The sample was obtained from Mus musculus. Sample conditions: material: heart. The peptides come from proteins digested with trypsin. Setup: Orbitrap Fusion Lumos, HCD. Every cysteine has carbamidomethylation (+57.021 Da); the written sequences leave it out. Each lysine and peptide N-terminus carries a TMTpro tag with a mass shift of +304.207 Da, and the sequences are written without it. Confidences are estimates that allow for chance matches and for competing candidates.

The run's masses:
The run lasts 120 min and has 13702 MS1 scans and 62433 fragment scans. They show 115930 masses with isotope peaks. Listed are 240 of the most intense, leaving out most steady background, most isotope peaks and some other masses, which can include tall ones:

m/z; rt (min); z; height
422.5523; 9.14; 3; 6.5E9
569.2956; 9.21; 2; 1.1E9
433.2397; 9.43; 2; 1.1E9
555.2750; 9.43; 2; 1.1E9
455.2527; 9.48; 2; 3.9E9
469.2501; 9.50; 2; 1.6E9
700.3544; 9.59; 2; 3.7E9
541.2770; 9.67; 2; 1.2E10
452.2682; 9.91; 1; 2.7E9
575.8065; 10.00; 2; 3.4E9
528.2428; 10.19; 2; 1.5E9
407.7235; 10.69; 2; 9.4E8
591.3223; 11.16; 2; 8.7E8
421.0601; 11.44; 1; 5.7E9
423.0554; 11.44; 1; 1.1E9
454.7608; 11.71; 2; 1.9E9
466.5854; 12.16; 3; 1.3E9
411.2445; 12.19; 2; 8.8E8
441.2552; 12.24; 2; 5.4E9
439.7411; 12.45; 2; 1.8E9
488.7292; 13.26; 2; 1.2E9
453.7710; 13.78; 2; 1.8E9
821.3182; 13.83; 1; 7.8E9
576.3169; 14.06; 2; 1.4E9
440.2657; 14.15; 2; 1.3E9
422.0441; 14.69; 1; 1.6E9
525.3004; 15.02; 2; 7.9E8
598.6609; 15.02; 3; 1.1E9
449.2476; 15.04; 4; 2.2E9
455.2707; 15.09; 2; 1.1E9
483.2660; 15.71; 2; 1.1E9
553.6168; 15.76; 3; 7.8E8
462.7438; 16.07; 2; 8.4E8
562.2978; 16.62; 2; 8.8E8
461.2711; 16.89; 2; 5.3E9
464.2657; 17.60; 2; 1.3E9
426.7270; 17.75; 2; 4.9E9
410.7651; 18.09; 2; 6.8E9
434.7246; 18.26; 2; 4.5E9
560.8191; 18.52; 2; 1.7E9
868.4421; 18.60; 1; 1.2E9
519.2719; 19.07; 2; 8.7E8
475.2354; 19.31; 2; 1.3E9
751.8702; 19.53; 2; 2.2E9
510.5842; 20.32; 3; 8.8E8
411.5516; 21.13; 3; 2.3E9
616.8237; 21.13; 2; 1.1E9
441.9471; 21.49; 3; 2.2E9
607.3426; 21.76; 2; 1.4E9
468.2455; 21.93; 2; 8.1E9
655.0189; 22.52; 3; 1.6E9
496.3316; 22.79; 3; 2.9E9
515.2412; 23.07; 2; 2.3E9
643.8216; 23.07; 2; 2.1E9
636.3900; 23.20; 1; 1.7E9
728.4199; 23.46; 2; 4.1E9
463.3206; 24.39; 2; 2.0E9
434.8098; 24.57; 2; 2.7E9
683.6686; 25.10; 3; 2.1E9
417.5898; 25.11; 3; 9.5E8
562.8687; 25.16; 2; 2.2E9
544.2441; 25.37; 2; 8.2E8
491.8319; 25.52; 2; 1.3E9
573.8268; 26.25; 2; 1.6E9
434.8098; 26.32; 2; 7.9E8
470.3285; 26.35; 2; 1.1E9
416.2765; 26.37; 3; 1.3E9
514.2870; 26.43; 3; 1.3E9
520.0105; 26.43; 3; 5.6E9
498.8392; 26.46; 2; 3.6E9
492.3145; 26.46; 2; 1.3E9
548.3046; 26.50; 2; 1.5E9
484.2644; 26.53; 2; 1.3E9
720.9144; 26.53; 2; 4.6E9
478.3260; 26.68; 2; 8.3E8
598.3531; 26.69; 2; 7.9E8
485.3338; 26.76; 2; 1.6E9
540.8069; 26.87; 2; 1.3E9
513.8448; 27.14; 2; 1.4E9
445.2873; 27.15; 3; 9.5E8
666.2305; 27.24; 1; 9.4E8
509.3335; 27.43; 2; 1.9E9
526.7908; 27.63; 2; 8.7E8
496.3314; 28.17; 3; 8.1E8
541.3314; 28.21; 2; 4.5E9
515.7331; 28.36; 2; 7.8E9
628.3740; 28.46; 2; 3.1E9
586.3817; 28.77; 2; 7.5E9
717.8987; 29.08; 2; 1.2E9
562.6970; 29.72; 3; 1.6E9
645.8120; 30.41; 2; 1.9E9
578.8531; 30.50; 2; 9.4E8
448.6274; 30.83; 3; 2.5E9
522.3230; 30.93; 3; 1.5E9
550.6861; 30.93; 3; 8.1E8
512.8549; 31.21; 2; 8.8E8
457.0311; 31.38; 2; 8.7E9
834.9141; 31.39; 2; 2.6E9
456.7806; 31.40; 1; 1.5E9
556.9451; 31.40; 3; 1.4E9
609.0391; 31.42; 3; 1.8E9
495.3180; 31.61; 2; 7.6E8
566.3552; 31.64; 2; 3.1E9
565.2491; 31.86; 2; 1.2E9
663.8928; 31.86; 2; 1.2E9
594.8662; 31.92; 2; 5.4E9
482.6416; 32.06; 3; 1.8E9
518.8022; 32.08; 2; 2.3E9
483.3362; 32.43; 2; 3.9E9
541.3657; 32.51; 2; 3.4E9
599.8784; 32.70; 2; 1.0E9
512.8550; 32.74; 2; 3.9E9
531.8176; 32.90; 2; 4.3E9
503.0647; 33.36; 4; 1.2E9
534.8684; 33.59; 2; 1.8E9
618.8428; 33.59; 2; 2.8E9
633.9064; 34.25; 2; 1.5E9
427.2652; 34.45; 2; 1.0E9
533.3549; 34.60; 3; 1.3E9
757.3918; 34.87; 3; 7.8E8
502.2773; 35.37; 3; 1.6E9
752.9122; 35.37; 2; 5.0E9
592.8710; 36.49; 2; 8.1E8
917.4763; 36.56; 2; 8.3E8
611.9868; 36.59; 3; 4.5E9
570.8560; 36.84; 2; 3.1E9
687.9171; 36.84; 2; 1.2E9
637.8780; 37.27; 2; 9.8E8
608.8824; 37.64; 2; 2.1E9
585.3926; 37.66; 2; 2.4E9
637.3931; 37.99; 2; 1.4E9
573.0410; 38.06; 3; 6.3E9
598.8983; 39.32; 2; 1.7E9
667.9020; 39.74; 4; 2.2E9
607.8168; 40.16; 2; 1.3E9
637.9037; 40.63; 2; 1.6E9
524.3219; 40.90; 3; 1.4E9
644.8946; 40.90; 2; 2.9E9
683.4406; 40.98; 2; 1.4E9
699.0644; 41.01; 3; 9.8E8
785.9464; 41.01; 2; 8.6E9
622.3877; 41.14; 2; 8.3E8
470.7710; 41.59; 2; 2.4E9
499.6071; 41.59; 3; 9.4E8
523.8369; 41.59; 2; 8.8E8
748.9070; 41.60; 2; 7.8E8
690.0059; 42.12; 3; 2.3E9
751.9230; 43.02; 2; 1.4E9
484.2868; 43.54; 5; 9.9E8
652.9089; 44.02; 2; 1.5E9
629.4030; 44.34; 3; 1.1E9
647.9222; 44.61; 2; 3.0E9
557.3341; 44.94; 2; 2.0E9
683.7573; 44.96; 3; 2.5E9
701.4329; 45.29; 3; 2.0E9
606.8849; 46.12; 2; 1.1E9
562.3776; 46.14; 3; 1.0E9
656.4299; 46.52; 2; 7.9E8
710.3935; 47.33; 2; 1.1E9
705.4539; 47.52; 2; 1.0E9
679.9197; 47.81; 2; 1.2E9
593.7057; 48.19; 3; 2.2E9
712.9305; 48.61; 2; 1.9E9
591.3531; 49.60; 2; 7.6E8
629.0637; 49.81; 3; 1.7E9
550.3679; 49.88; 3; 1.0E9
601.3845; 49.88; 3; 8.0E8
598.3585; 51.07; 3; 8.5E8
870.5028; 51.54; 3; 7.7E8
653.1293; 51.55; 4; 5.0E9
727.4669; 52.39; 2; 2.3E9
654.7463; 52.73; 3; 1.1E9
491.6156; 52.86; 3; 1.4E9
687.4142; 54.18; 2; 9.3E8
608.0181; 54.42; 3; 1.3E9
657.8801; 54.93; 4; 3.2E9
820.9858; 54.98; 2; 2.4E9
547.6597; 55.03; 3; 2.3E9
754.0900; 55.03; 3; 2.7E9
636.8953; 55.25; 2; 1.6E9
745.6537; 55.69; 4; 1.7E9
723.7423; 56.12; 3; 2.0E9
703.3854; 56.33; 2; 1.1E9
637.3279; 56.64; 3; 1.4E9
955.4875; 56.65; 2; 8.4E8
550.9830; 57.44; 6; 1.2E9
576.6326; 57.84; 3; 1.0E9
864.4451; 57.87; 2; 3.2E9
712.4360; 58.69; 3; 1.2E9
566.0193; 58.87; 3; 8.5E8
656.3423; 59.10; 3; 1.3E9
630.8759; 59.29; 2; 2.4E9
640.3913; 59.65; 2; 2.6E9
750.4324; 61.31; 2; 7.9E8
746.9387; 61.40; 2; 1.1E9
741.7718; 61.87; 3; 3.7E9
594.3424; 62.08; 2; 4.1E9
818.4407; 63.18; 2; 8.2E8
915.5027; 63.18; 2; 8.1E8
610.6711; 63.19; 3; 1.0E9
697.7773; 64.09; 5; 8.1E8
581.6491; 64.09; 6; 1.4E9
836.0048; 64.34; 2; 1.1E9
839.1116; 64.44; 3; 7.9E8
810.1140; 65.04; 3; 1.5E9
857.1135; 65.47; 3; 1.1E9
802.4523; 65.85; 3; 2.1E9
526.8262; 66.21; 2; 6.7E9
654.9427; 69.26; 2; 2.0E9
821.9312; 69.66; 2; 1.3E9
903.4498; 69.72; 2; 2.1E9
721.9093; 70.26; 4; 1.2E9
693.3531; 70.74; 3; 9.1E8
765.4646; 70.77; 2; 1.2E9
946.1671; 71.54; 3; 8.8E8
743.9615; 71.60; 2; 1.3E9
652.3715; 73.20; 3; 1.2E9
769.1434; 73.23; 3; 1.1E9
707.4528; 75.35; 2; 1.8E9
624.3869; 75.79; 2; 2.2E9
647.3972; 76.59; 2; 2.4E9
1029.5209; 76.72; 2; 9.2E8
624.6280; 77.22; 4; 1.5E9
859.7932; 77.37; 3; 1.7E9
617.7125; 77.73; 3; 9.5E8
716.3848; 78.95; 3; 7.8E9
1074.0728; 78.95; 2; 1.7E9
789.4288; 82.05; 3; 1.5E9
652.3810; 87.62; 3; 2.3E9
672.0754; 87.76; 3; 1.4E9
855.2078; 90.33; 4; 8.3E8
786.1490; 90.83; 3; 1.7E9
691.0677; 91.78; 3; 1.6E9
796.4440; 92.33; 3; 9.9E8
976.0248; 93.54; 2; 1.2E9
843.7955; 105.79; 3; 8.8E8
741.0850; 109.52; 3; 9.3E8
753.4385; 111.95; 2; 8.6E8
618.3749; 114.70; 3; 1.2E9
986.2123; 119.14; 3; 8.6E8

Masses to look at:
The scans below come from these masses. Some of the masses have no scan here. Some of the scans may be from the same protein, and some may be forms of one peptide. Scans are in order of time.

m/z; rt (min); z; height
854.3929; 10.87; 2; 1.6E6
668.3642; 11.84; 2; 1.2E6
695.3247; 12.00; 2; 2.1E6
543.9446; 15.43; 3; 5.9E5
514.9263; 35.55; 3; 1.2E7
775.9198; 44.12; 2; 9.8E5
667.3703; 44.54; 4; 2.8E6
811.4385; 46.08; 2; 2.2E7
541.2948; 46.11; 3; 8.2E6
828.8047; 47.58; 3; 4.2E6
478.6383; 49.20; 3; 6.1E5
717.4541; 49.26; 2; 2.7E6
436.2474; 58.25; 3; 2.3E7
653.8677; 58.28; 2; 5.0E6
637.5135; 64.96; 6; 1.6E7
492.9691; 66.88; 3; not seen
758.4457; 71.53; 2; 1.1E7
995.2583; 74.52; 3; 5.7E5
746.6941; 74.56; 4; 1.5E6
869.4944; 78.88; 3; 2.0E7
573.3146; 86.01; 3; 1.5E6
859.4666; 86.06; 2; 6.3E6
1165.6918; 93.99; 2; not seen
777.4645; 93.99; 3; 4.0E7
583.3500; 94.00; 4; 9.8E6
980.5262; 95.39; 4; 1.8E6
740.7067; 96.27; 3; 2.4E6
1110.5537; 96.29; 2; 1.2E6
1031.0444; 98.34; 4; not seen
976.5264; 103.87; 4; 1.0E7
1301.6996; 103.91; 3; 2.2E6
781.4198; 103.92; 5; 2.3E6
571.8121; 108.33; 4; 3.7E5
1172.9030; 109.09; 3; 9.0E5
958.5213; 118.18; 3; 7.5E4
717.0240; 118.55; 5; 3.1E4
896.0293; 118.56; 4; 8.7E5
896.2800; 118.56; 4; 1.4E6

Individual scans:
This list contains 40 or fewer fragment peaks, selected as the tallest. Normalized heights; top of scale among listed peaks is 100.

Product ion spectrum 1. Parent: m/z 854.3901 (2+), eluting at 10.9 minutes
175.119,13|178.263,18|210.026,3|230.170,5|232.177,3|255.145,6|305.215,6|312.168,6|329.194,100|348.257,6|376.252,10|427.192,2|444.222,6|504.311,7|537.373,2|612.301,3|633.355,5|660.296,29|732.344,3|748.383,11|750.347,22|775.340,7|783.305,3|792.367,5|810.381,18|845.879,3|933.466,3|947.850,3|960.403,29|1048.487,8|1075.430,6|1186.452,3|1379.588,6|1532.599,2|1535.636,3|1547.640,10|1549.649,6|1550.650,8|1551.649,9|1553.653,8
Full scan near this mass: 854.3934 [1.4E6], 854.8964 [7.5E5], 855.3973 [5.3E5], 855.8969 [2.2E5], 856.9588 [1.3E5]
Assignments: y1 at 175.119; y3 at 329.194; y4 at 444.222; y6 at 660.296; y9 at 960.403; y10 at 1075.430; b1 at 376.252; b2 at 504.311; b3 at 633.355; b4 at 748.383; b6 at 933.466; b7 at 1048.487; b10 at 1379.588; y2-NH3 at 255.145; y3-NH3 at 312.168; y4-NH3 at 427.192; y11-H2O at 1186.452; a1 at 348.257; precursor-NH3²⁺ at 845.879; whole tag at 305.215
Match: AQEDGQDSEDGPR
Match confidence: almost certain, 99%
Not ruled out: none
Protein: Hepatoma-derived growth factor-related protein 2 (Hdgfl2, Q3UMU9)

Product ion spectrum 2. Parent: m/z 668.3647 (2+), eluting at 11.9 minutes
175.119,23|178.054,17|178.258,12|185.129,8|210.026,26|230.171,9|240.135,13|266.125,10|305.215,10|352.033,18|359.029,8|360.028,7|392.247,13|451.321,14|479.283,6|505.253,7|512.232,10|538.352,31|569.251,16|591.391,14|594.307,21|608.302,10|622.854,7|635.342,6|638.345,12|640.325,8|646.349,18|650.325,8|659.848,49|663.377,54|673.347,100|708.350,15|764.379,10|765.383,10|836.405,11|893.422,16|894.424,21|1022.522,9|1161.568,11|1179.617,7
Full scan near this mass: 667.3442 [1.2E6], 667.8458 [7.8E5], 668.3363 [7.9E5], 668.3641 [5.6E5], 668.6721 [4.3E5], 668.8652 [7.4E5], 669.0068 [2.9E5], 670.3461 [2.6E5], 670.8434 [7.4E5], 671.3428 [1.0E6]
Assignments: -
Match: no confident match

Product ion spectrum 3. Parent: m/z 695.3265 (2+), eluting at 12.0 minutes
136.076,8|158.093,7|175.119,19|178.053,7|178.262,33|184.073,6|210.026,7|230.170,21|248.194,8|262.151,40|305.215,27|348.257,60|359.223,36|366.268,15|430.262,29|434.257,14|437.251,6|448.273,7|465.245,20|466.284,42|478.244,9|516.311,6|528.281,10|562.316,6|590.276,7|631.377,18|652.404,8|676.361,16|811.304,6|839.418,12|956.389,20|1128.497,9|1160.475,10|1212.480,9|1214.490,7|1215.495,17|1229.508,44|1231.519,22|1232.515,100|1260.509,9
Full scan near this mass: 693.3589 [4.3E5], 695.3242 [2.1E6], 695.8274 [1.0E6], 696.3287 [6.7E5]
Assignments: y1 at 175.119; y2 at 262.151; y7 at 956.389; b1 at 434.257; b2 at 562.316; b3 at 676.361; b4 at 839.418; b6 at 1128.497; y1-NH3 at 158.093; y6-NH3 at 811.304; Imm-Y at 136.076; whole tag at 305.215
Match: EQNYCESR
Match confidence: almost certain, 99%
Not ruled out: none
Protein: Golgi to ER traffic protein 4 homolog (Get4, Q9D1H7)

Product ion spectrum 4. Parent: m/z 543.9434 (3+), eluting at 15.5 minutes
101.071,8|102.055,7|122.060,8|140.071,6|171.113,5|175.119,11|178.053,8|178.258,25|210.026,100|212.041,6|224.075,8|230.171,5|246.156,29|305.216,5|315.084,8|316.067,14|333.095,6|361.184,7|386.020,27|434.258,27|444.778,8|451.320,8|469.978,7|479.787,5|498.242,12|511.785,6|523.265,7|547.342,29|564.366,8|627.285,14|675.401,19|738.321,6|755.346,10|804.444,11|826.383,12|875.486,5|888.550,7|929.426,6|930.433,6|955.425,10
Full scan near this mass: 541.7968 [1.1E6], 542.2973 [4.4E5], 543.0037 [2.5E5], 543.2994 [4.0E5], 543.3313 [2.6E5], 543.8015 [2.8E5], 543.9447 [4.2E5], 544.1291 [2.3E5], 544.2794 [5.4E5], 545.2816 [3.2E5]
Assignments: y1 at 175.119; y2 at 246.156; y3 at 361.184; y4 at 498.242; y5 at 627.285; y6 at 755.346; y7 at 826.383; y8 at 955.425; b1 at 434.258; b2 at 547.342; b3 at 675.401; b4 at 804.444; b5 at 875.486; y6-NH3 at 738.321; Imm-Q at 101.071; Imm-E at 102.055; whole tag at 305.216
Match: ELQEAQEHDAR
Match confidence: almost certain, 99%
Not ruled out: none
Protein: Tyrosine-protein phosphatase non-receptor type 23 (Ptpn23, Q6PB44)

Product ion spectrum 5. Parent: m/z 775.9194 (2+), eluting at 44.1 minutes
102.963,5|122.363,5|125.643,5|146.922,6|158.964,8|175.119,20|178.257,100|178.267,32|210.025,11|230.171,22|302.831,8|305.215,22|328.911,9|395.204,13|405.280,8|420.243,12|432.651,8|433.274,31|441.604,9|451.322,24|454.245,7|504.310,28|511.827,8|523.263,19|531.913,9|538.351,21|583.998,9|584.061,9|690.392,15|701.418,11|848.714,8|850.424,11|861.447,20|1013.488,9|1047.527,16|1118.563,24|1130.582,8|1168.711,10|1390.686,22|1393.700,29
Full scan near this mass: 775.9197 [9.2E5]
Assignments: y1 at 451.322; y2 at 538.351; y3 at 701.418; y4 at 861.447; y5 at 1047.527; y6 at 1118.563; b1 at 433.274; b2 at 504.310; b3 at 690.392; b4 at 850.424; b5 at 1013.488; a1 at 405.280; whole tag at 305.215
Match: QAWCYSK
Match confidence: almost certain, 99%
Not ruled out: none
Protein: Ras-related protein Rab-7a (Rab7a, P51150)

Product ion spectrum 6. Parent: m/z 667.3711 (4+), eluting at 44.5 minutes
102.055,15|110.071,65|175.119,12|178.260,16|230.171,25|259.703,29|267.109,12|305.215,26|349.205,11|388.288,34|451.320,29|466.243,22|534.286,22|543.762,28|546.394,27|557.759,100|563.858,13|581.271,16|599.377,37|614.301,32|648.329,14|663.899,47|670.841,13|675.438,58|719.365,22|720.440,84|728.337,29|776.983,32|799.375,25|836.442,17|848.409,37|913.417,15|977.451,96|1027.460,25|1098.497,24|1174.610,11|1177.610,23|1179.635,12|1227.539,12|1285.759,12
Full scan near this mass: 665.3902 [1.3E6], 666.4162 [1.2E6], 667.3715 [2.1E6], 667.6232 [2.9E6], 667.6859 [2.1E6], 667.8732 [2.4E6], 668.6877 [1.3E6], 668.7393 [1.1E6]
Assignments: y1 at 451.320; y4²⁺ at 563.858; y5²⁺ at 599.377; y6²⁺ at 663.899; y7²⁺ at 720.440; y8²⁺ at 776.983; b2 at 534.286; b3 at 648.329; b4 at 719.365; b5 at 848.409; b6 at 977.451; b7²⁺ at 557.759; b8²⁺ at 614.301; b9²⁺ at 670.841; int EH at 267.109; Imm-E at 102.055; Imm-H at 110.071; whole tag at 305.215
Match: NDNAEEHLLEAENKK
Match confidence: almost certain, 99%
Not ruled out: none
Protein: B-cell receptor-associated protein 29 (Bcap29, Q61334)

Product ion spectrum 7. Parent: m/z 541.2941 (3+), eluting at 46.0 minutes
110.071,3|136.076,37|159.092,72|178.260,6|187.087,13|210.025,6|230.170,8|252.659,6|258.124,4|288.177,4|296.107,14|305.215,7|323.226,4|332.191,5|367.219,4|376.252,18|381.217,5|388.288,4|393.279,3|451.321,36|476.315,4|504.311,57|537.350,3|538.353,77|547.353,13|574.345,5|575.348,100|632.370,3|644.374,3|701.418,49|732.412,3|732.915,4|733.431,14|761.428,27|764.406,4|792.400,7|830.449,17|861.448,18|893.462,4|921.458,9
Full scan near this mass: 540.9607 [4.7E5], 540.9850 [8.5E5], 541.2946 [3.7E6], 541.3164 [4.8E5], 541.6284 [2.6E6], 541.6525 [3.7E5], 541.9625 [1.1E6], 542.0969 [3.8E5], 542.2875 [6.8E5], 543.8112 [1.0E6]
Against scan 5, this peptide measures about 71.04 Da heavier. The peaks in common include that scan's y1, y2, y3 and y4. Moved by the same mass: scan 5's b1 to 504.311 (b2 here), b2 to 575.348 (b3 here), b3 to 761.428 (b4 here), b4 to 921.458 (b5 here).
Assignments: y1 at 451.321; y2 at 538.353; y3 at 701.418; y4 at 861.448; b1 at 376.252; b2 at 504.311; b3 at 575.348; b4 at 761.428; b5 at 921.458; a2 at 476.315; a3 at 547.353; a4 at 733.431; a5 at 893.462; int AW at 258.124; Imm-Y at 136.076; Imm-W at 159.092; whole tag at 305.215
Match: AQAWCYSK
Match confidence: almost certain, 99%
Not ruled out: none
Protein: Ras-related protein Rab-7a (Rab7a, P51150)

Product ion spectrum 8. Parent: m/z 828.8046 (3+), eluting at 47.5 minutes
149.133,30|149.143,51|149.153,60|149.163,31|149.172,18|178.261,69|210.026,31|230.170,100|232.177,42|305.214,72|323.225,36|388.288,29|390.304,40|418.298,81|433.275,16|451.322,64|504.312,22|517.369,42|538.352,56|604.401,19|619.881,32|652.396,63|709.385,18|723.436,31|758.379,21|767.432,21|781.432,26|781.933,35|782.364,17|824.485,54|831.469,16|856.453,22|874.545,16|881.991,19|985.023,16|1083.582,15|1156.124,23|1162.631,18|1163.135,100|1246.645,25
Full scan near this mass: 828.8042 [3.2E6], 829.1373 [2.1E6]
Assignments: y1 at 451.322; y2 at 538.352; y3 at 652.396; y4 at 723.436; y5 at 824.485; y7 at 1083.582; y8 at 1246.645; b1 at 418.298; b2 at 517.369; b3 at 604.401; b6²⁺ at 619.881; b8²⁺ at 781.432; a1 at 390.304; whole tag at 305.214; b8²⁺ iso1 at 781.933
Match: IVSSKDYCVTANSK
Match confidence: almost certain, 99%
Not ruled out: none
Protein: L-lactate dehydrogenase A chain (Ldha, P06151)

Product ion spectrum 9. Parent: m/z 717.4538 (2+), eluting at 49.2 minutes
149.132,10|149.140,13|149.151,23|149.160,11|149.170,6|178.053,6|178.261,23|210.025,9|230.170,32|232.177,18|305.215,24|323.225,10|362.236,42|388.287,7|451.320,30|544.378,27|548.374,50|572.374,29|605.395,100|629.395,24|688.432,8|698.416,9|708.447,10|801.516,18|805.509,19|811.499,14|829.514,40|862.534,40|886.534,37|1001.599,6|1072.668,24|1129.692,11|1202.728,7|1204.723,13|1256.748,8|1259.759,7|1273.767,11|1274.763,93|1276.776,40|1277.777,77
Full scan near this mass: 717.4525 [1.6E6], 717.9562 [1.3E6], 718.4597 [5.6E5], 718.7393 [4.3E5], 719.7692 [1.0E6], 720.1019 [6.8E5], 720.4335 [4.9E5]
Assignments: y1 at 451.320; y2 at 548.374; y3 at 605.395; y5 at 805.509; y6 at 862.534; y8 at 1072.668; b1 at 362.236; b3 at 572.374; b4 at 629.395; b6 at 829.514; b7 at 886.534; b5-H2O at 698.416; b6-H2O at 811.499; a3 at 544.378; a6 at 801.516; precursor-H2O²⁺ at 708.447; whole tag at 305.215
Match: GPIGSIGPK
Match confidence: almost certain, 99%
Not ruled out: none
Protein: Collagen alpha-3(VI) chain (Col6a3, E9PWQ3)

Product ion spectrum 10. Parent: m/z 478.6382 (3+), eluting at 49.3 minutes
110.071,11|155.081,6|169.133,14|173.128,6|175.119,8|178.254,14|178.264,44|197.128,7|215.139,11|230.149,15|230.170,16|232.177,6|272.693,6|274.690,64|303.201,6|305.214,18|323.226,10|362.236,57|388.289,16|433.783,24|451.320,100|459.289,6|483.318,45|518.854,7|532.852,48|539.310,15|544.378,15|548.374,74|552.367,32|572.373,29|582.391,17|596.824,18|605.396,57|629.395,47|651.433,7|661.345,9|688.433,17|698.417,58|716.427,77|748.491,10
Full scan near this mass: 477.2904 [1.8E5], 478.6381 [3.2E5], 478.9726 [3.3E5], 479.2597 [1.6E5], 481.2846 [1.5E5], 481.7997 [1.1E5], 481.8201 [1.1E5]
Same neutral mass as scan 9, at another charge and at about the same time. Recurring here: that scan's b1, b3, b4, y1, y2 and y3.
Assignments: y1 at 451.320; y2 at 548.374; y2²⁺ at 274.690; y3 at 605.396; y3²⁺ at 303.201; b1 at 362.236; b2 at 459.289; b3 at 572.373; b4 at 629.395; b5 at 716.427; b5-H2O at 698.417; a3 at 544.378; a5 at 688.433; int GP at 155.081; whole tag at 305.214
Match: GPIGSIGPK
Match confidence: almost certain, 99%
Not ruled out: none
Protein: Collagen alpha-3(VI) chain (Col6a3, E9PWQ3)

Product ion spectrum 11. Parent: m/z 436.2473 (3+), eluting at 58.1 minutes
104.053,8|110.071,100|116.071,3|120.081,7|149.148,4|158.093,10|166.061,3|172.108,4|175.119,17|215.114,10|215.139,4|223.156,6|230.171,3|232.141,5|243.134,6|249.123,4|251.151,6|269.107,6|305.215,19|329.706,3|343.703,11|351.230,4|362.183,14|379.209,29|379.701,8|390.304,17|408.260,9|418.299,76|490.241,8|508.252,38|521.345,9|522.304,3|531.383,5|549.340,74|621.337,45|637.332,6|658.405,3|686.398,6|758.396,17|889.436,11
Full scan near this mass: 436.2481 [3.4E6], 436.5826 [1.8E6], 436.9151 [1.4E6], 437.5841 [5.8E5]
Assignments: y1 at 175.119; y2 at 232.141; y3 at 379.209; y4 at 508.252; y5 at 621.337; y6 at 758.396; y6²⁺ at 379.701; y7 at 889.436; b1 at 418.299; b2 at 549.340; b3 at 686.398; b3²⁺ at 343.703; y1-NH3 at 158.093; y2-NH3 at 215.114; y3-NH3 at 362.183; y4-H2O at 490.241; a1 at 390.304; a2 at 521.345; a3 at 658.405; int LE-CO at 215.139; int HL-CO at 223.156; int LE at 243.134; int HL at 251.151; int MH at 269.107; Imm-M at 104.053; Imm-H at 110.071; Imm-F at 120.081; whole tag at 305.215
Match: LMHLEFGR
Match confidence: almost certain, 99%
Not ruled out: none
Protein: Collagen alpha-3(VI) chain (Col6a3, E9PWQ3)

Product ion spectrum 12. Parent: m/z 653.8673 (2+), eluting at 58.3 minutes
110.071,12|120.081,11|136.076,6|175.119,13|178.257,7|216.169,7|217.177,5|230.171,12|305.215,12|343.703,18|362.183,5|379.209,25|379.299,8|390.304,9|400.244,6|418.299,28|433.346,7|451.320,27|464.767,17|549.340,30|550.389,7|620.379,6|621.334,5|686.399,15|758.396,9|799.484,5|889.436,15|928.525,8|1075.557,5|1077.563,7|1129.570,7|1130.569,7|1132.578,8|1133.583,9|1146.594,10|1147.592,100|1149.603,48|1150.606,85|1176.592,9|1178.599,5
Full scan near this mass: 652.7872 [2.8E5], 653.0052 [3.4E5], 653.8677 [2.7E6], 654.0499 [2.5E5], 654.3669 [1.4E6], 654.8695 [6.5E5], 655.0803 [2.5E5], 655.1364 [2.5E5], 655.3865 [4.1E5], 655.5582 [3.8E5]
The same neutral mass as scan 11, in a different charge state and at about the same time. Recurring here: that scan's b1, b2, b3, y1, y3, y5, y6 and y7.
Assignments: y1 at 175.119; y3 at 379.209; y5 at 621.334; y6 at 758.396; y7 at 889.436; b1 at 418.299; b2 at 549.340; b3 at 686.399; b4 at 799.484; b4²⁺ at 400.244; b5 at 928.525; b5²⁺ at 464.767; y3-NH3 at 362.183; a1 at 390.304; Imm-H at 110.071; Imm-F at 120.081; whole tag at 305.215
Match: LMHLEFGR
Match confidence: almost certain, 99%
Not ruled out: none
Protein: Collagen alpha-3(VI) chain (Col6a3, E9PWQ3)

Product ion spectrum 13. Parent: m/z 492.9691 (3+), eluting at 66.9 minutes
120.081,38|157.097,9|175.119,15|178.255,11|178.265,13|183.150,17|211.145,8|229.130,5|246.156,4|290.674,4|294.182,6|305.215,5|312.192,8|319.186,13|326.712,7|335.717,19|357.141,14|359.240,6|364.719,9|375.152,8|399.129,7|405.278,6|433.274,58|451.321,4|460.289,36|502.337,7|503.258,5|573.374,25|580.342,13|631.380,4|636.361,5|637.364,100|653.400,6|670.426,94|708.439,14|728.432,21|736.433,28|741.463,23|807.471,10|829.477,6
Assignments: y1 at 175.119; y2 at 246.156; y3 at 359.240; y4 at 460.289; y5 at 573.374; y6 at 670.426; y6²⁺ at 335.717; y7 at 741.463; b1 at 433.274; b2 at 580.342; b3 at 637.364; b4 at 736.433; b5 at 807.471; y2-NH3 at 229.130; y6-NH3 at 653.400; y6-H2O²⁺ at 326.712; a1 at 405.278; a4 at 708.439; int GV at 157.097; int PL-CO at 183.150; int PL at 211.145; int PLT-H2O at 294.182; int PLT at 312.192; Imm-F at 120.081; whole tag at 305.215
Match: QFGVAPLTIAR
Match confidence: almost certain, 99%
Not ruled out: none
Protein: Collagen alpha-3(VI) chain (Col6a3, E9PWQ3)

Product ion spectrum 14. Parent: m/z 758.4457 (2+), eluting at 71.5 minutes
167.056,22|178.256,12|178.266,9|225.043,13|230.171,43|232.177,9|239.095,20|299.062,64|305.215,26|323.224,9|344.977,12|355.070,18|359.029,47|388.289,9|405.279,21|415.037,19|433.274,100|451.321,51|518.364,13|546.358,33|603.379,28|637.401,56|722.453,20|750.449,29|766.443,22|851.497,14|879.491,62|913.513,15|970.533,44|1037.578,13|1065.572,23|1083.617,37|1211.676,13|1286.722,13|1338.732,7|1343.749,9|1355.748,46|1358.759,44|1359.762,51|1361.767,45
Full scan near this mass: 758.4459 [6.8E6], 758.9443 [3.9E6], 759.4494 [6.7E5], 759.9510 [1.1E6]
Assignments: y1 at 451.321; y2 at 637.401; y3 at 766.443; y4 at 913.513; y5 at 970.533; y6 at 1083.617; b1 at 433.274; b2 at 546.358; b3 at 603.379; b4 at 750.449; b5 at 879.491; b6 at 1065.572; a1 at 405.279; a2 at 518.364; a4 at 722.453; a5 at 851.497; a6 at 1037.578; whole tag at 305.215
Match: QLGFEWK
Match confidence: almost certain, 99%
Not ruled out: none
Protein: 5'-AMP-activated protein kinase catalytic subunit alpha-2 (Prkaa2, Q8BRK8)

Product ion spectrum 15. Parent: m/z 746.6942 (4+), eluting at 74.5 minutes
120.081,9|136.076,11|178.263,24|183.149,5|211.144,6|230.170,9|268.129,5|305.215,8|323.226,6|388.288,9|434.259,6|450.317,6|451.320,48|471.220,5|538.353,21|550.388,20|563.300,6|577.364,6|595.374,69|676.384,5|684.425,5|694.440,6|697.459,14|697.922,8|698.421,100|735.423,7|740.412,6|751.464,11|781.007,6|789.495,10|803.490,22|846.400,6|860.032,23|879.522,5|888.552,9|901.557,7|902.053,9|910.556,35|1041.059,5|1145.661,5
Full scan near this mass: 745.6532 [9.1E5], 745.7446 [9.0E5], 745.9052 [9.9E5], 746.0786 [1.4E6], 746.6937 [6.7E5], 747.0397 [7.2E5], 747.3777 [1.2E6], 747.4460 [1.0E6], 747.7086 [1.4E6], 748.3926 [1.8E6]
Assignments: y1 at 451.320; y2 at 538.353; y3 at 595.374; y4 at 694.440; y5 at 751.464; y7 at 879.522; b1 at 434.259; b2 at 563.300; b3 at 676.384; b7²⁺ at 698.421; b9²⁺ at 803.490; b10²⁺ at 860.032; b11²⁺ at 910.556; b17²⁺ at 1145.661; y3-H2O at 577.364; b11-H2O²⁺ at 901.557; int PI-CO at 183.149; int PI at 211.144; int PSTGAG at 471.220; whole tag at 305.215; b11-H2O²⁺ iso1 at 902.053
Match: EELSSLKPILTPSTGAGVGSK
Match confidence: almost certain, 99%
Not ruled out: none
Protein: Collagen alpha-3(VI) chain (Col6a3, E9PWQ3)

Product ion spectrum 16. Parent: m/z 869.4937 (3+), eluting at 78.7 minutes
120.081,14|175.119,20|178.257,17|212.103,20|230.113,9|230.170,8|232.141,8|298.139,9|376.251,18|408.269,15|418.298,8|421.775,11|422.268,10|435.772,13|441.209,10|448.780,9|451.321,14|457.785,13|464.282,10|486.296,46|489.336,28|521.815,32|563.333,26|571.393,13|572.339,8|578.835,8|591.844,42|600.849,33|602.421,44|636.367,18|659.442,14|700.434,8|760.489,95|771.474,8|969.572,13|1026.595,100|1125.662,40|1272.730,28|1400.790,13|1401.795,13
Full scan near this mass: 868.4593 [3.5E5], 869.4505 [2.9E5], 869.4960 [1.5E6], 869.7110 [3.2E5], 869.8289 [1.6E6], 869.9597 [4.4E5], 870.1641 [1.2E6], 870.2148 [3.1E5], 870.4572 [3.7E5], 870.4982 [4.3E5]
Assignments: -
Match: none found
A peptide near this m/z would explain some peaks: ALIGM[+15.9949]TAGATGAFVGTPAEVALIR/3 at m/z 869.83, with y1 at 175.119; b2 at 489.336; y5 at 571.393; b3 at 602.421; b4 at 659.442; y6 at 700.434; y7 at 771.474; y9 at 969.572; y10 at 1026.595; y11 at 1125.662; y12 at 1272.730; y14 at 1400.790

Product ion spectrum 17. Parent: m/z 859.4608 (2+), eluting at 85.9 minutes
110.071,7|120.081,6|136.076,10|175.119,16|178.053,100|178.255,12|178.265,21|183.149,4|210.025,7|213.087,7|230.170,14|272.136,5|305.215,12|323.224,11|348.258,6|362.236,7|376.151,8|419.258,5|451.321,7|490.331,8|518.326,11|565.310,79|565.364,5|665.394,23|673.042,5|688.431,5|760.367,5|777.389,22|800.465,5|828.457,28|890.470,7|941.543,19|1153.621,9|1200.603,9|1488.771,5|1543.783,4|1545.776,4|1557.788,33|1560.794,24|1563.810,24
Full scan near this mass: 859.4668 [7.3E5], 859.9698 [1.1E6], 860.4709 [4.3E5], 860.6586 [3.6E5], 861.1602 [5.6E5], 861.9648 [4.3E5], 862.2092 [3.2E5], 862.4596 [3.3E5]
Assignments: y1 at 175.119; y4 at 565.310; y6 at 777.389; y7 at 890.470; y9 at 1200.603; b1 at 362.236; b2 at 419.258; b3 at 518.326; b4 at 665.394; b5 at 828.457; b6 at 941.543; b8 at 1153.621; y2-NH3 at 272.136; y6-NH3 at 760.367; a3 at 490.331; a5 at 800.465; int PD at 213.087; int PDY at 376.151; Imm-F at 120.081; Imm-Y at 136.076; whole tag at 305.215
Match: GGVFYIPDYLNR
Match confidence: highly likely, 90%
Not ruled out: none
Protein: 5'-AMP-activated protein kinase catalytic subunit alpha-2 (Prkaa2, Q8BRK8)

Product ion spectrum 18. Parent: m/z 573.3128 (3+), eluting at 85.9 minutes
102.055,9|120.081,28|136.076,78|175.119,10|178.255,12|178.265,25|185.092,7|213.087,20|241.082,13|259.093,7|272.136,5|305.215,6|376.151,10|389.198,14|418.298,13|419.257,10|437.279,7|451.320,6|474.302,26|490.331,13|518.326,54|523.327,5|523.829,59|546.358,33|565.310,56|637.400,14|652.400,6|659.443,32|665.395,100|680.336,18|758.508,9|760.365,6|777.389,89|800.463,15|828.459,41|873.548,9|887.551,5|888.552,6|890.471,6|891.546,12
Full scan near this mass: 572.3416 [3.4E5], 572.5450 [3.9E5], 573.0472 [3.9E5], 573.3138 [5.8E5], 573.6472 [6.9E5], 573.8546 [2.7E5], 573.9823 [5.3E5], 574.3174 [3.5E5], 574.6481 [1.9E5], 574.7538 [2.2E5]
Same neutral mass as scan 17, in a different charge state and at about the same time. The peaks in common include scan 17's b2, b3, b4, b5, y1, y4, y6 and y7.
Assignments: y1 at 175.119; y4 at 565.310; y5 at 680.336; y6 at 777.389; y6²⁺ at 389.198; y7 at 890.471; b2 at 419.257; b3 at 518.326; b4 at 665.395; b5 at 828.459; y2-NH3 at 272.136; y6-NH3 at 760.365; a3 at 490.331; a4 at 637.400; a5 at 800.463; int PD-CO at 185.092; int PD at 213.087; int PDY at 376.151; Imm-F at 120.081; Imm-Y at 136.076; whole tag at 305.215
Match: GGVFYIPDYLNR
Match confidence: almost certain, 99%
Not ruled out: none
Protein: 5'-AMP-activated protein kinase catalytic subunit alpha-2 (Prkaa2, Q8BRK8)

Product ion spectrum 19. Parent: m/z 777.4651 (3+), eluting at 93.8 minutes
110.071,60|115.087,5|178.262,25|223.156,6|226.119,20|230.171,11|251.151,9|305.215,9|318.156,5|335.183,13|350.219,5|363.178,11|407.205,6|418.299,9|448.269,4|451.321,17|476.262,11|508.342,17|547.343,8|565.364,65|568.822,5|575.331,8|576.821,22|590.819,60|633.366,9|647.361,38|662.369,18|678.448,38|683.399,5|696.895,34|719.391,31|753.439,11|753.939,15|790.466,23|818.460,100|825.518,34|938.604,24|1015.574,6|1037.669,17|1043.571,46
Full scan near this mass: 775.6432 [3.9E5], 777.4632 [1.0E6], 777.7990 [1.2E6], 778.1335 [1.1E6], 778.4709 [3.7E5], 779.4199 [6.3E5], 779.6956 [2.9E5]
Assignments: y1 at 451.321; y2 at 508.342; y3 at 565.364; y4 at 678.448; y5 at 825.518; y6 at 938.604; y7 at 1037.669; b1 at 418.299; b2 at 547.343; b3 at 662.369; b4 at 719.391; b5 at 818.460; b7 at 1043.571; b8²⁺ at 590.819; b9²⁺ at 647.361; b10²⁺ at 696.895; b11²⁺ at 753.439; a5 at 790.466; a7 at 1015.574; int HL-CO at 223.156; int PQ at 226.119; int HL at 251.151; int HLV at 350.219; int PQH at 363.178; int PQHL at 476.262; int PQHLV at 575.331; Imm-H at 110.071; whole tag at 305.215; b11²⁺ iso1 at 753.939
Match: IEDGVPQHLVLFLGGK
Match confidence: almost certain, 99%
Not ruled out: none
Protein: Collagen alpha-3(VI) chain (Col6a3, E9PWQ3)

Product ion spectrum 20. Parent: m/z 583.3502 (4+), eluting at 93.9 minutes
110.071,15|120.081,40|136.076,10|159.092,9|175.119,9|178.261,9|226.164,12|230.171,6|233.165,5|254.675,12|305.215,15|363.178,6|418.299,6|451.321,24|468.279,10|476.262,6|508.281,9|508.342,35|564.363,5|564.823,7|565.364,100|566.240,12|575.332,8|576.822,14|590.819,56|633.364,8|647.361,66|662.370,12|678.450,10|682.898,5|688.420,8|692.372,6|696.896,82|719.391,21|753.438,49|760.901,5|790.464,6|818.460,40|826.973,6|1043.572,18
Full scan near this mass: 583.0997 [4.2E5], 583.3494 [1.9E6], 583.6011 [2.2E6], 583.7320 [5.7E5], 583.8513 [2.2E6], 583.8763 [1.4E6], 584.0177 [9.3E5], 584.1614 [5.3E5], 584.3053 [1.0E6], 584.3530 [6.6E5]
The same neutral mass as scan 19, at another charge and at about the same time. Recurring here: that scan's b8²⁺, b9²⁺, b10²⁺, b11²⁺, y1, y2, y3 and y4.
Assignments: y1 at 451.321; y1²⁺ at 226.164; y2 at 508.342; y2²⁺ at 254.675; y3 at 565.364; y4 at 678.450; b1 at 418.299; b3 at 662.370; b4 at 719.391; b5 at 818.460; b7 at 1043.572; b8²⁺ at 590.819; b9²⁺ at 647.361; b10²⁺ at 696.896; b11²⁺ at 753.438; b12²⁺ at 826.973; a5 at 790.464; int PQH at 363.178; int PQHL at 476.262; int PQHLV at 575.332; int PQHLVL at 688.420; Imm-H at 110.071; Imm-F at 120.081; whole tag at 305.215
Match: IEDGVPQHLVLFLGGK
Match confidence: almost certain, 99%
Not ruled out: none
Protein: Collagen alpha-3(VI) chain (Col6a3, E9PWQ3)

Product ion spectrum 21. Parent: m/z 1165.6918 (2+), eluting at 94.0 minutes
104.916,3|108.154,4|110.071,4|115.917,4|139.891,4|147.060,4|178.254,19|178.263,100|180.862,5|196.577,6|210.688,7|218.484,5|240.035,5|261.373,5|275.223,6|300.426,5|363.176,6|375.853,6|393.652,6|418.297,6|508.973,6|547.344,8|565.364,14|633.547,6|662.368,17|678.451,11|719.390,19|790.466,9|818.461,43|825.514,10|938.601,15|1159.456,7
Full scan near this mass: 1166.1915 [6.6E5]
The same neutral mass as scan 20, at another charge and at about the same time. Recurring here: scan 20's b1, b3, b4, b5, y3 and y4.
Assignments: y3 at 565.364; y4 at 678.451; y5 at 825.514; y6 at 938.601; b1 at 418.297; b2 at 547.344; b3 at 662.368; b4 at 719.390; b5 at 818.461; a5 at 790.466; int PQH at 363.176; Imm-H at 110.071
Match: IEDGVPQHLVLFLGGK
Match confidence: almost certain, 99%
Not ruled out: none
Protein: Collagen alpha-3(VI) chain (Col6a3, E9PWQ3)

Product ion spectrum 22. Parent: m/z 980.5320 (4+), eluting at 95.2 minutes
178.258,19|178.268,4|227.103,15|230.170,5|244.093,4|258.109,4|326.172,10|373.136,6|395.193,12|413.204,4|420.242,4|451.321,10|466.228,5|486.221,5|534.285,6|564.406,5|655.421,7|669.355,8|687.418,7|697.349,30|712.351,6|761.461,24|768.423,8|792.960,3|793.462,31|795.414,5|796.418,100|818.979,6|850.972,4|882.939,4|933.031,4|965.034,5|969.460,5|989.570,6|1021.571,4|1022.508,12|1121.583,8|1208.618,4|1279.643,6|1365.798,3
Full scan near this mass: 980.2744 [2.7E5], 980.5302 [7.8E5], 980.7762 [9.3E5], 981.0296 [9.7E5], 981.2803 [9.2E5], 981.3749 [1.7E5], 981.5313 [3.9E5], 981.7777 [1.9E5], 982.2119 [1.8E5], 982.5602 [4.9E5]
Assignments: y1 at 451.321; y2 at 564.406; y6²⁺ at 687.418; y8²⁺ at 793.462; y9²⁺ at 850.972; y11²⁺ at 965.034; y12²⁺ at 1021.571; b1 at 420.242; b2 at 534.285; b3 at 697.349; b4 at 796.418; b6 at 1022.508; b7 at 1121.583; b8 at 1208.618; b9 at 1279.643; y6-CH4SO²⁺ at 655.421; y8-CH4SO²⁺ at 761.461; y9-CH4SO²⁺ at 818.979; y11-CH4SO²⁺ at 933.031; y12-CH4SO²⁺ at 989.570; a3 at 669.355; a4 at 768.423; int PE at 227.103; int DQ at 244.093; int QE at 258.109; int VPE at 326.172; int DQE at 373.136; int PEVS at 413.204; int LDQE at 486.221
Match: DNYVPEVSALDQEIIEVDPDTKEM[+15.9949]LK
Match confidence: highly likely, 90%
Not ruled out: none
Protein: Small ribosomal subunit protein eS17 (Rps17, P63276)

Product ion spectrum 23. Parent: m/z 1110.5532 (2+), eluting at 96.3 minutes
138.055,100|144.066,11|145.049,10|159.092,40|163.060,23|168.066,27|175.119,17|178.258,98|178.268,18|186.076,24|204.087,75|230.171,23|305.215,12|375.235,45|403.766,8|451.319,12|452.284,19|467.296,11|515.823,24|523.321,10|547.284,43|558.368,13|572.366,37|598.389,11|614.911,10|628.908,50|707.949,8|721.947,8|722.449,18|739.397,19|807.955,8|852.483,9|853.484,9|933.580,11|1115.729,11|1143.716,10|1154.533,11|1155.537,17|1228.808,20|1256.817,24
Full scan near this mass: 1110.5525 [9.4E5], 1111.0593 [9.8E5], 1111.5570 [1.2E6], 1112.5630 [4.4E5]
Assignments: y1 at 175.119; y3 at 375.235; y5 at 547.284; y10 at 1154.533; b1 at 452.284; b2 at 523.321; b4 at 739.397; b5 at 852.483; whole tag at 305.215; b5 iso1 at 853.484
Match: FASEIVDTVYEDGDSIR
Match confidence: almost certain, 99%
Not ruled out: none
Protein: Collagen alpha-3(VI) chain (Col6a3, E9PWQ3)

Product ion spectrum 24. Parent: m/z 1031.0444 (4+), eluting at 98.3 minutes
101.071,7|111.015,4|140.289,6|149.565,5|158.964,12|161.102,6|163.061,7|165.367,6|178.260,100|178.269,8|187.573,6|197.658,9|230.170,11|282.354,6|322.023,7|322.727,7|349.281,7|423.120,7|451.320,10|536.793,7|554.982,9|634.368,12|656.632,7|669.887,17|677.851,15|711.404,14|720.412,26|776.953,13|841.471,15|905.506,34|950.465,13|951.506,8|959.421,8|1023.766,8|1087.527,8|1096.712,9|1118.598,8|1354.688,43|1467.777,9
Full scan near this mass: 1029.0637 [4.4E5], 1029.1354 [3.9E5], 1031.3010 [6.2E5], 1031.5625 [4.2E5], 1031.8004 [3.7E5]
Assignments: y10 at 950.465; y11 at 1087.527; y14 at 1354.688; y14²⁺ at 677.851; y15 at 1467.777; b5²⁺ at 634.368; b6²⁺ at 669.887; b7²⁺ at 720.412; b8²⁺ at 776.953; b9²⁺ at 841.471; b10²⁺ at 905.506; b7-H2O²⁺ at 711.404; Imm-Q at 101.071
Match: KSEQWATIEQLCSTVGVQLPGLHEFGAVGGSAR
Match confidence: highly likely, 90%
Not ruled out: none
Protein: Nuclear protein localization protein 4 homolog (Nploc4, P60670)

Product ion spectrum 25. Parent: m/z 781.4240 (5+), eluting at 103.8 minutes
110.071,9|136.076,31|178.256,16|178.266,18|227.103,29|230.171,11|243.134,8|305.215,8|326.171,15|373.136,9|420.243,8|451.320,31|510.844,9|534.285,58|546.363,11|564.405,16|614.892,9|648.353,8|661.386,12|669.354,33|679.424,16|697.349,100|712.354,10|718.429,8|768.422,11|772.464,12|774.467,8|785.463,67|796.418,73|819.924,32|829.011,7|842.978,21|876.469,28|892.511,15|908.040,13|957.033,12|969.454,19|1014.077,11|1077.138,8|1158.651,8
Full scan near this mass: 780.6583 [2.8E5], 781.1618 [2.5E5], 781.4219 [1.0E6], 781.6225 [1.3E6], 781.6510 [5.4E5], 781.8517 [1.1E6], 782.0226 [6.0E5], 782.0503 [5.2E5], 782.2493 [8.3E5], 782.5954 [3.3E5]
Against scan 22, the neutral mass is about 16.02 Da lighter. Shared peaks include scan 22's b1, b2, b3, b4, y1 and y2. Shifted by that mass, divided by the ion's charge: that scan's y6²⁺ to 679.424, y8²⁺ to 785.463, y9²⁺ to 842.978, y11²⁺ to 957.033.
Assignments: y1 at 451.320; y2 at 564.405; y6²⁺ at 679.424; y8²⁺ at 785.463; y9²⁺ at 842.978; y10²⁺ at 892.511; y11²⁺ at 957.033; b1 at 420.243; b2 at 534.285; b3 at 697.349; b4 at 796.418; a3 at 669.354; a4 at 768.422; int PE at 227.103; int EI at 243.134; int VPE at 326.171; int DQE at 373.136; Imm-Y at 136.076; whole tag at 305.215
Match: DNYVPEVSALDQEIIEVDPDTKEMLK
Match confidence: highly likely, 90%
Not ruled out: none
Protein: Small ribosomal subunit protein eS17 (Rps17, P63276)

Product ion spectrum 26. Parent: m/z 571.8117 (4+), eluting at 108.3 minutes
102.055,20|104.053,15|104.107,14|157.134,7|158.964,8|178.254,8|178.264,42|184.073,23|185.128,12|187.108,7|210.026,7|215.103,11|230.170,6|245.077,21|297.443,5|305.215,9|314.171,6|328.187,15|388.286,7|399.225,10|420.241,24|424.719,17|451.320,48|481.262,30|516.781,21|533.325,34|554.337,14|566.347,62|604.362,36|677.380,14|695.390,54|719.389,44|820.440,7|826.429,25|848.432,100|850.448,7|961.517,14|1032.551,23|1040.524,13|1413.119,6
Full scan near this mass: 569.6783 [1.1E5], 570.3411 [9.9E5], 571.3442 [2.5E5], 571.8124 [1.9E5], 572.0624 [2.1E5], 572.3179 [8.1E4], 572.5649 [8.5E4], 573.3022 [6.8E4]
Assignments: y1 at 451.320; y2 at 566.347; y3 at 695.390; y4 at 826.429; y6 at 1040.524; b1 at 420.241; b2 at 533.325; b3 at 604.362; b4 at 719.389; b5 at 848.432; b6 at 961.517; b7 at 1032.551; y3-H2O at 677.380; a5 at 820.440; int LA-CO at 157.134; int LA at 185.128; int VD-CO at 187.108; int VD at 215.103; int DE at 245.077; int ELA at 314.171; int LVD at 328.187; int ALVD at 399.225; Imm-E at 102.055; Imm-M at 104.053; whole tag at 305.215
Match: DLADELALVDVMEDK
Match confidence: almost certain, 99%
Not ruled out: none
Protein: L-lactate dehydrogenase A chain (Ldha, P06151)

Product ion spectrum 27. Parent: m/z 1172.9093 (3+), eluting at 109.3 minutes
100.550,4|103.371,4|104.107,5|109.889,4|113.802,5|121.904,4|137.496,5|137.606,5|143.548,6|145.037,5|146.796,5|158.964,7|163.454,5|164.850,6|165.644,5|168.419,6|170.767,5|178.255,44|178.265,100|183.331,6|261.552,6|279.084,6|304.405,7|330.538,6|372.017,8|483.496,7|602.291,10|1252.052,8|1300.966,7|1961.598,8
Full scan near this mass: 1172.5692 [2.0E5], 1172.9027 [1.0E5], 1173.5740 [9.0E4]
Assignments: -
Match: unidentified

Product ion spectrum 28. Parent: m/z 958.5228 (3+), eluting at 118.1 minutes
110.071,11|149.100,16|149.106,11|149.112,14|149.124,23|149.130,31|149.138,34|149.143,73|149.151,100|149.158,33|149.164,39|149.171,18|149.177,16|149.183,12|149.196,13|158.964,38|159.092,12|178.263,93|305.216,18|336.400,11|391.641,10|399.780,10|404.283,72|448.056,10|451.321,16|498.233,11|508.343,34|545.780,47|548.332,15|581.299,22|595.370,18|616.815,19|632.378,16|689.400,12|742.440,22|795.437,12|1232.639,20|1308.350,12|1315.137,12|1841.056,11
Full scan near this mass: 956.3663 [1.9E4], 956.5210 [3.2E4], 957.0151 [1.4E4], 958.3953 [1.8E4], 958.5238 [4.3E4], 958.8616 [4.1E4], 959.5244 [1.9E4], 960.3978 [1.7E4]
Assignments: y1 at 451.321; y2 at 508.343; y3 at 595.370; y4 at 742.440; b1 at 404.283; b3 at 632.378; b4 at 689.400; b10 at 1232.639; Imm-W at 159.092; whole tag at 305.216
Match: VPMGSGQEAAVAVTWTEIFSGK
Match confidence: highly likely, 90%
Not ruled out: none
Protein: Tyrosine-protein phosphatase non-receptor type 23 (Ptpn23, Q6PB44)

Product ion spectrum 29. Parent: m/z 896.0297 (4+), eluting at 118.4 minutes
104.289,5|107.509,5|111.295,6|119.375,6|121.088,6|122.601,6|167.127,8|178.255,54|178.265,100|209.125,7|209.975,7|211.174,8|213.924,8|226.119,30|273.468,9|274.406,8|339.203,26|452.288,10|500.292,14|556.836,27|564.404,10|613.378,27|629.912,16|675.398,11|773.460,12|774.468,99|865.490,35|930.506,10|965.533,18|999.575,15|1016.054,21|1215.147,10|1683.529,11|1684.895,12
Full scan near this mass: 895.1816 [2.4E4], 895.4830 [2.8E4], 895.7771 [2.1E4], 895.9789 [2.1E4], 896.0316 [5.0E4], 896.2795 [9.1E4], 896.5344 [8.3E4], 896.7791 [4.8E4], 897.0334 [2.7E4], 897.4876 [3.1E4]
Assignments: y2 at 564.404; y9²⁺ at 629.912; y14²⁺ at 865.490; y16²⁺ at 965.533; y17²⁺ at 1016.054; b4 at 675.398; b5 at 774.468; b7 at 999.575; int PQL at 339.203; int PQLL at 452.288
Match: IAEGVPQLLIVLTAEPSGDDVRGPSVVLK
Match confidence: highly likely, 90%
Not ruled out: none
Protein: Collagen alpha-3(VI) chain (Col6a3, E9PWQ3)

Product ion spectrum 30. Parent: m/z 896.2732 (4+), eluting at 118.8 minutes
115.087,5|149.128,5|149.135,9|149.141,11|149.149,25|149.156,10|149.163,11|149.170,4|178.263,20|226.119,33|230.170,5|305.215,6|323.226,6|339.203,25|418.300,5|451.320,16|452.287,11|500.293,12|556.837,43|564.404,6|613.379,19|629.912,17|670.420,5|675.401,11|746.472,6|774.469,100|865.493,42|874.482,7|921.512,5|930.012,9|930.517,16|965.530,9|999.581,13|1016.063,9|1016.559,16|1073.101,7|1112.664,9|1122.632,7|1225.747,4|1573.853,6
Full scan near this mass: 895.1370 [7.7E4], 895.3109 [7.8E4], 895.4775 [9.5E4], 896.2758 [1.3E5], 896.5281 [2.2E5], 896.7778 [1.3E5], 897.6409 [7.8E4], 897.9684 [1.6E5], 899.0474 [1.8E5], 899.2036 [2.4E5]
Assignments: -
Match: unassigned

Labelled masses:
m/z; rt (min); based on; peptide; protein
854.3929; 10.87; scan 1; AQEDGQDSEDGPR; Hdgfl2
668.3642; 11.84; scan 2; unknown; -
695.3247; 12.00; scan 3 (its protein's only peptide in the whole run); EQNYCESR; Get4 (rests on one peptide)
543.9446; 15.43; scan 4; ELQEAQEHDAR; Ptpn23
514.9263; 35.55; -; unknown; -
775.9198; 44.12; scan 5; QAWCYSK; Rab7a
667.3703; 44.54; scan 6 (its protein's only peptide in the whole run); NDNAEEHLLEAENKK; Bcap29 (rests on one peptide)
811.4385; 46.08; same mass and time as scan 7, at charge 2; AQAWCYSK; Rab7a
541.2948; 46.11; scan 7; AQAWCYSK; Rab7a
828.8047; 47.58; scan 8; IVSSKDYCVTANSK; Ldha
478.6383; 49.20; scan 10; GPIGSIGPK; Col6a3
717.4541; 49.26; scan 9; GPIGSIGPK; Col6a3
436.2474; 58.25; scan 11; LMHLEFGR; Col6a3
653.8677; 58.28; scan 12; LMHLEFGR; Col6a3
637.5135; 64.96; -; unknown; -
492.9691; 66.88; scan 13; QFGVAPLTIAR; Col6a3
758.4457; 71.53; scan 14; QLGFEWK; Prkaa2
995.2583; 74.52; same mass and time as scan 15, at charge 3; EELSSLKPILTPSTGAGVGSK; Col6a3
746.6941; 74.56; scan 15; EELSSLKPILTPSTGAGVGSK; Col6a3
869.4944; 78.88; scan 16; unknown; -
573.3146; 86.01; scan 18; GGVFYIPDYLNR; Prkaa2
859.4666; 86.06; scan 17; GGVFYIPDYLNR; Prkaa2
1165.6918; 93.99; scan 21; IEDGVPQHLVLFLGGK; Col6a3
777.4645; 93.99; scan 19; IEDGVPQHLVLFLGGK; Col6a3
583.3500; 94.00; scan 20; IEDGVPQHLVLFLGGK; Col6a3
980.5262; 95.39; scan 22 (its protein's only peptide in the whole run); DNYVPEVSALDQEIIEVDPDTKEM[+15.9949]LK; Rps17 (rests on one peptide)
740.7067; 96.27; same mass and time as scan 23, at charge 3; FASEIVDTVYEDGDSIR; Col6a3
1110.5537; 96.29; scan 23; FASEIVDTVYEDGDSIR; Col6a3
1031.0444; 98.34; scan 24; KSEQWATIEQLCSTVGVQLPGLHEFGAVGGSAR; Nploc4
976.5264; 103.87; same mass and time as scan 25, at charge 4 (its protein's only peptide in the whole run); DNYVPEVSALDQEIIEVDPDTKEMLK; Rps17 (rests on one peptide)
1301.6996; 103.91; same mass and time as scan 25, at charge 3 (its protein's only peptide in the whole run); DNYVPEVSALDQEIIEVDPDTKEMLK; Rps17 (rests on one peptide)
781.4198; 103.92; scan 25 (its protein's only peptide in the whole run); DNYVPEVSALDQEIIEVDPDTKEMLK; Rps17 (rests on one peptide)
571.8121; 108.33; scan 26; DLADELALVDVMEDK; Ldha
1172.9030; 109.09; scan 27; unknown; -
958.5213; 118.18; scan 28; VPMGSGQEAAVAVTWTEIFSGK; Ptpn23
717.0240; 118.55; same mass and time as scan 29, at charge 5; IAEGVPQLLIVLTAEPSGDDVRGPSVVLK; Col6a3
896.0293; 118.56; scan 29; IAEGVPQLLIVLTAEPSGDDVRGPSVVLK; Col6a3
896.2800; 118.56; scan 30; unknown; -

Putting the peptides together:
- Scans 4 and 28: 2 peptides of Tyrosine-protein phosphatase non-receptor type 23 (Ptpn23, Q6PB44). These scans cover residues 82-103 and 1253-1263 of its 1692 residues.
- Scans 5 and 7: 2 peptides of Ras-related protein Rab-7a (Rab7a, P51150). These scans cover residues 139-146 of its 207 residues.
- Scans 8 and 26: 2 peptides of L-lactate dehydrogenase A chain (Ldha, P06151). These scans cover residues 43-57 and 77-90 of its 332 residues.
- Scans 9, 10, 11, 12, 13, 15, 19, 20, 21, 23 and 29: 7 peptides of Collagen alpha-3(VI) chain (Col6a3, E9PWQ3). These scans cover residues 1125-1153, 1208-1228, 1358-1368, 1533-1548, 1658-1674, 1988-1995 and 2041-2049 of its 3284 residues.
- Scans 14, 17 and 18: 2 peptides of 5'-AMP-activated protein kinase catalytic subunit alpha-2 (Prkaa2, Q8BRK8). These scans cover residues 228-239 and 425-431 of its 552 residues.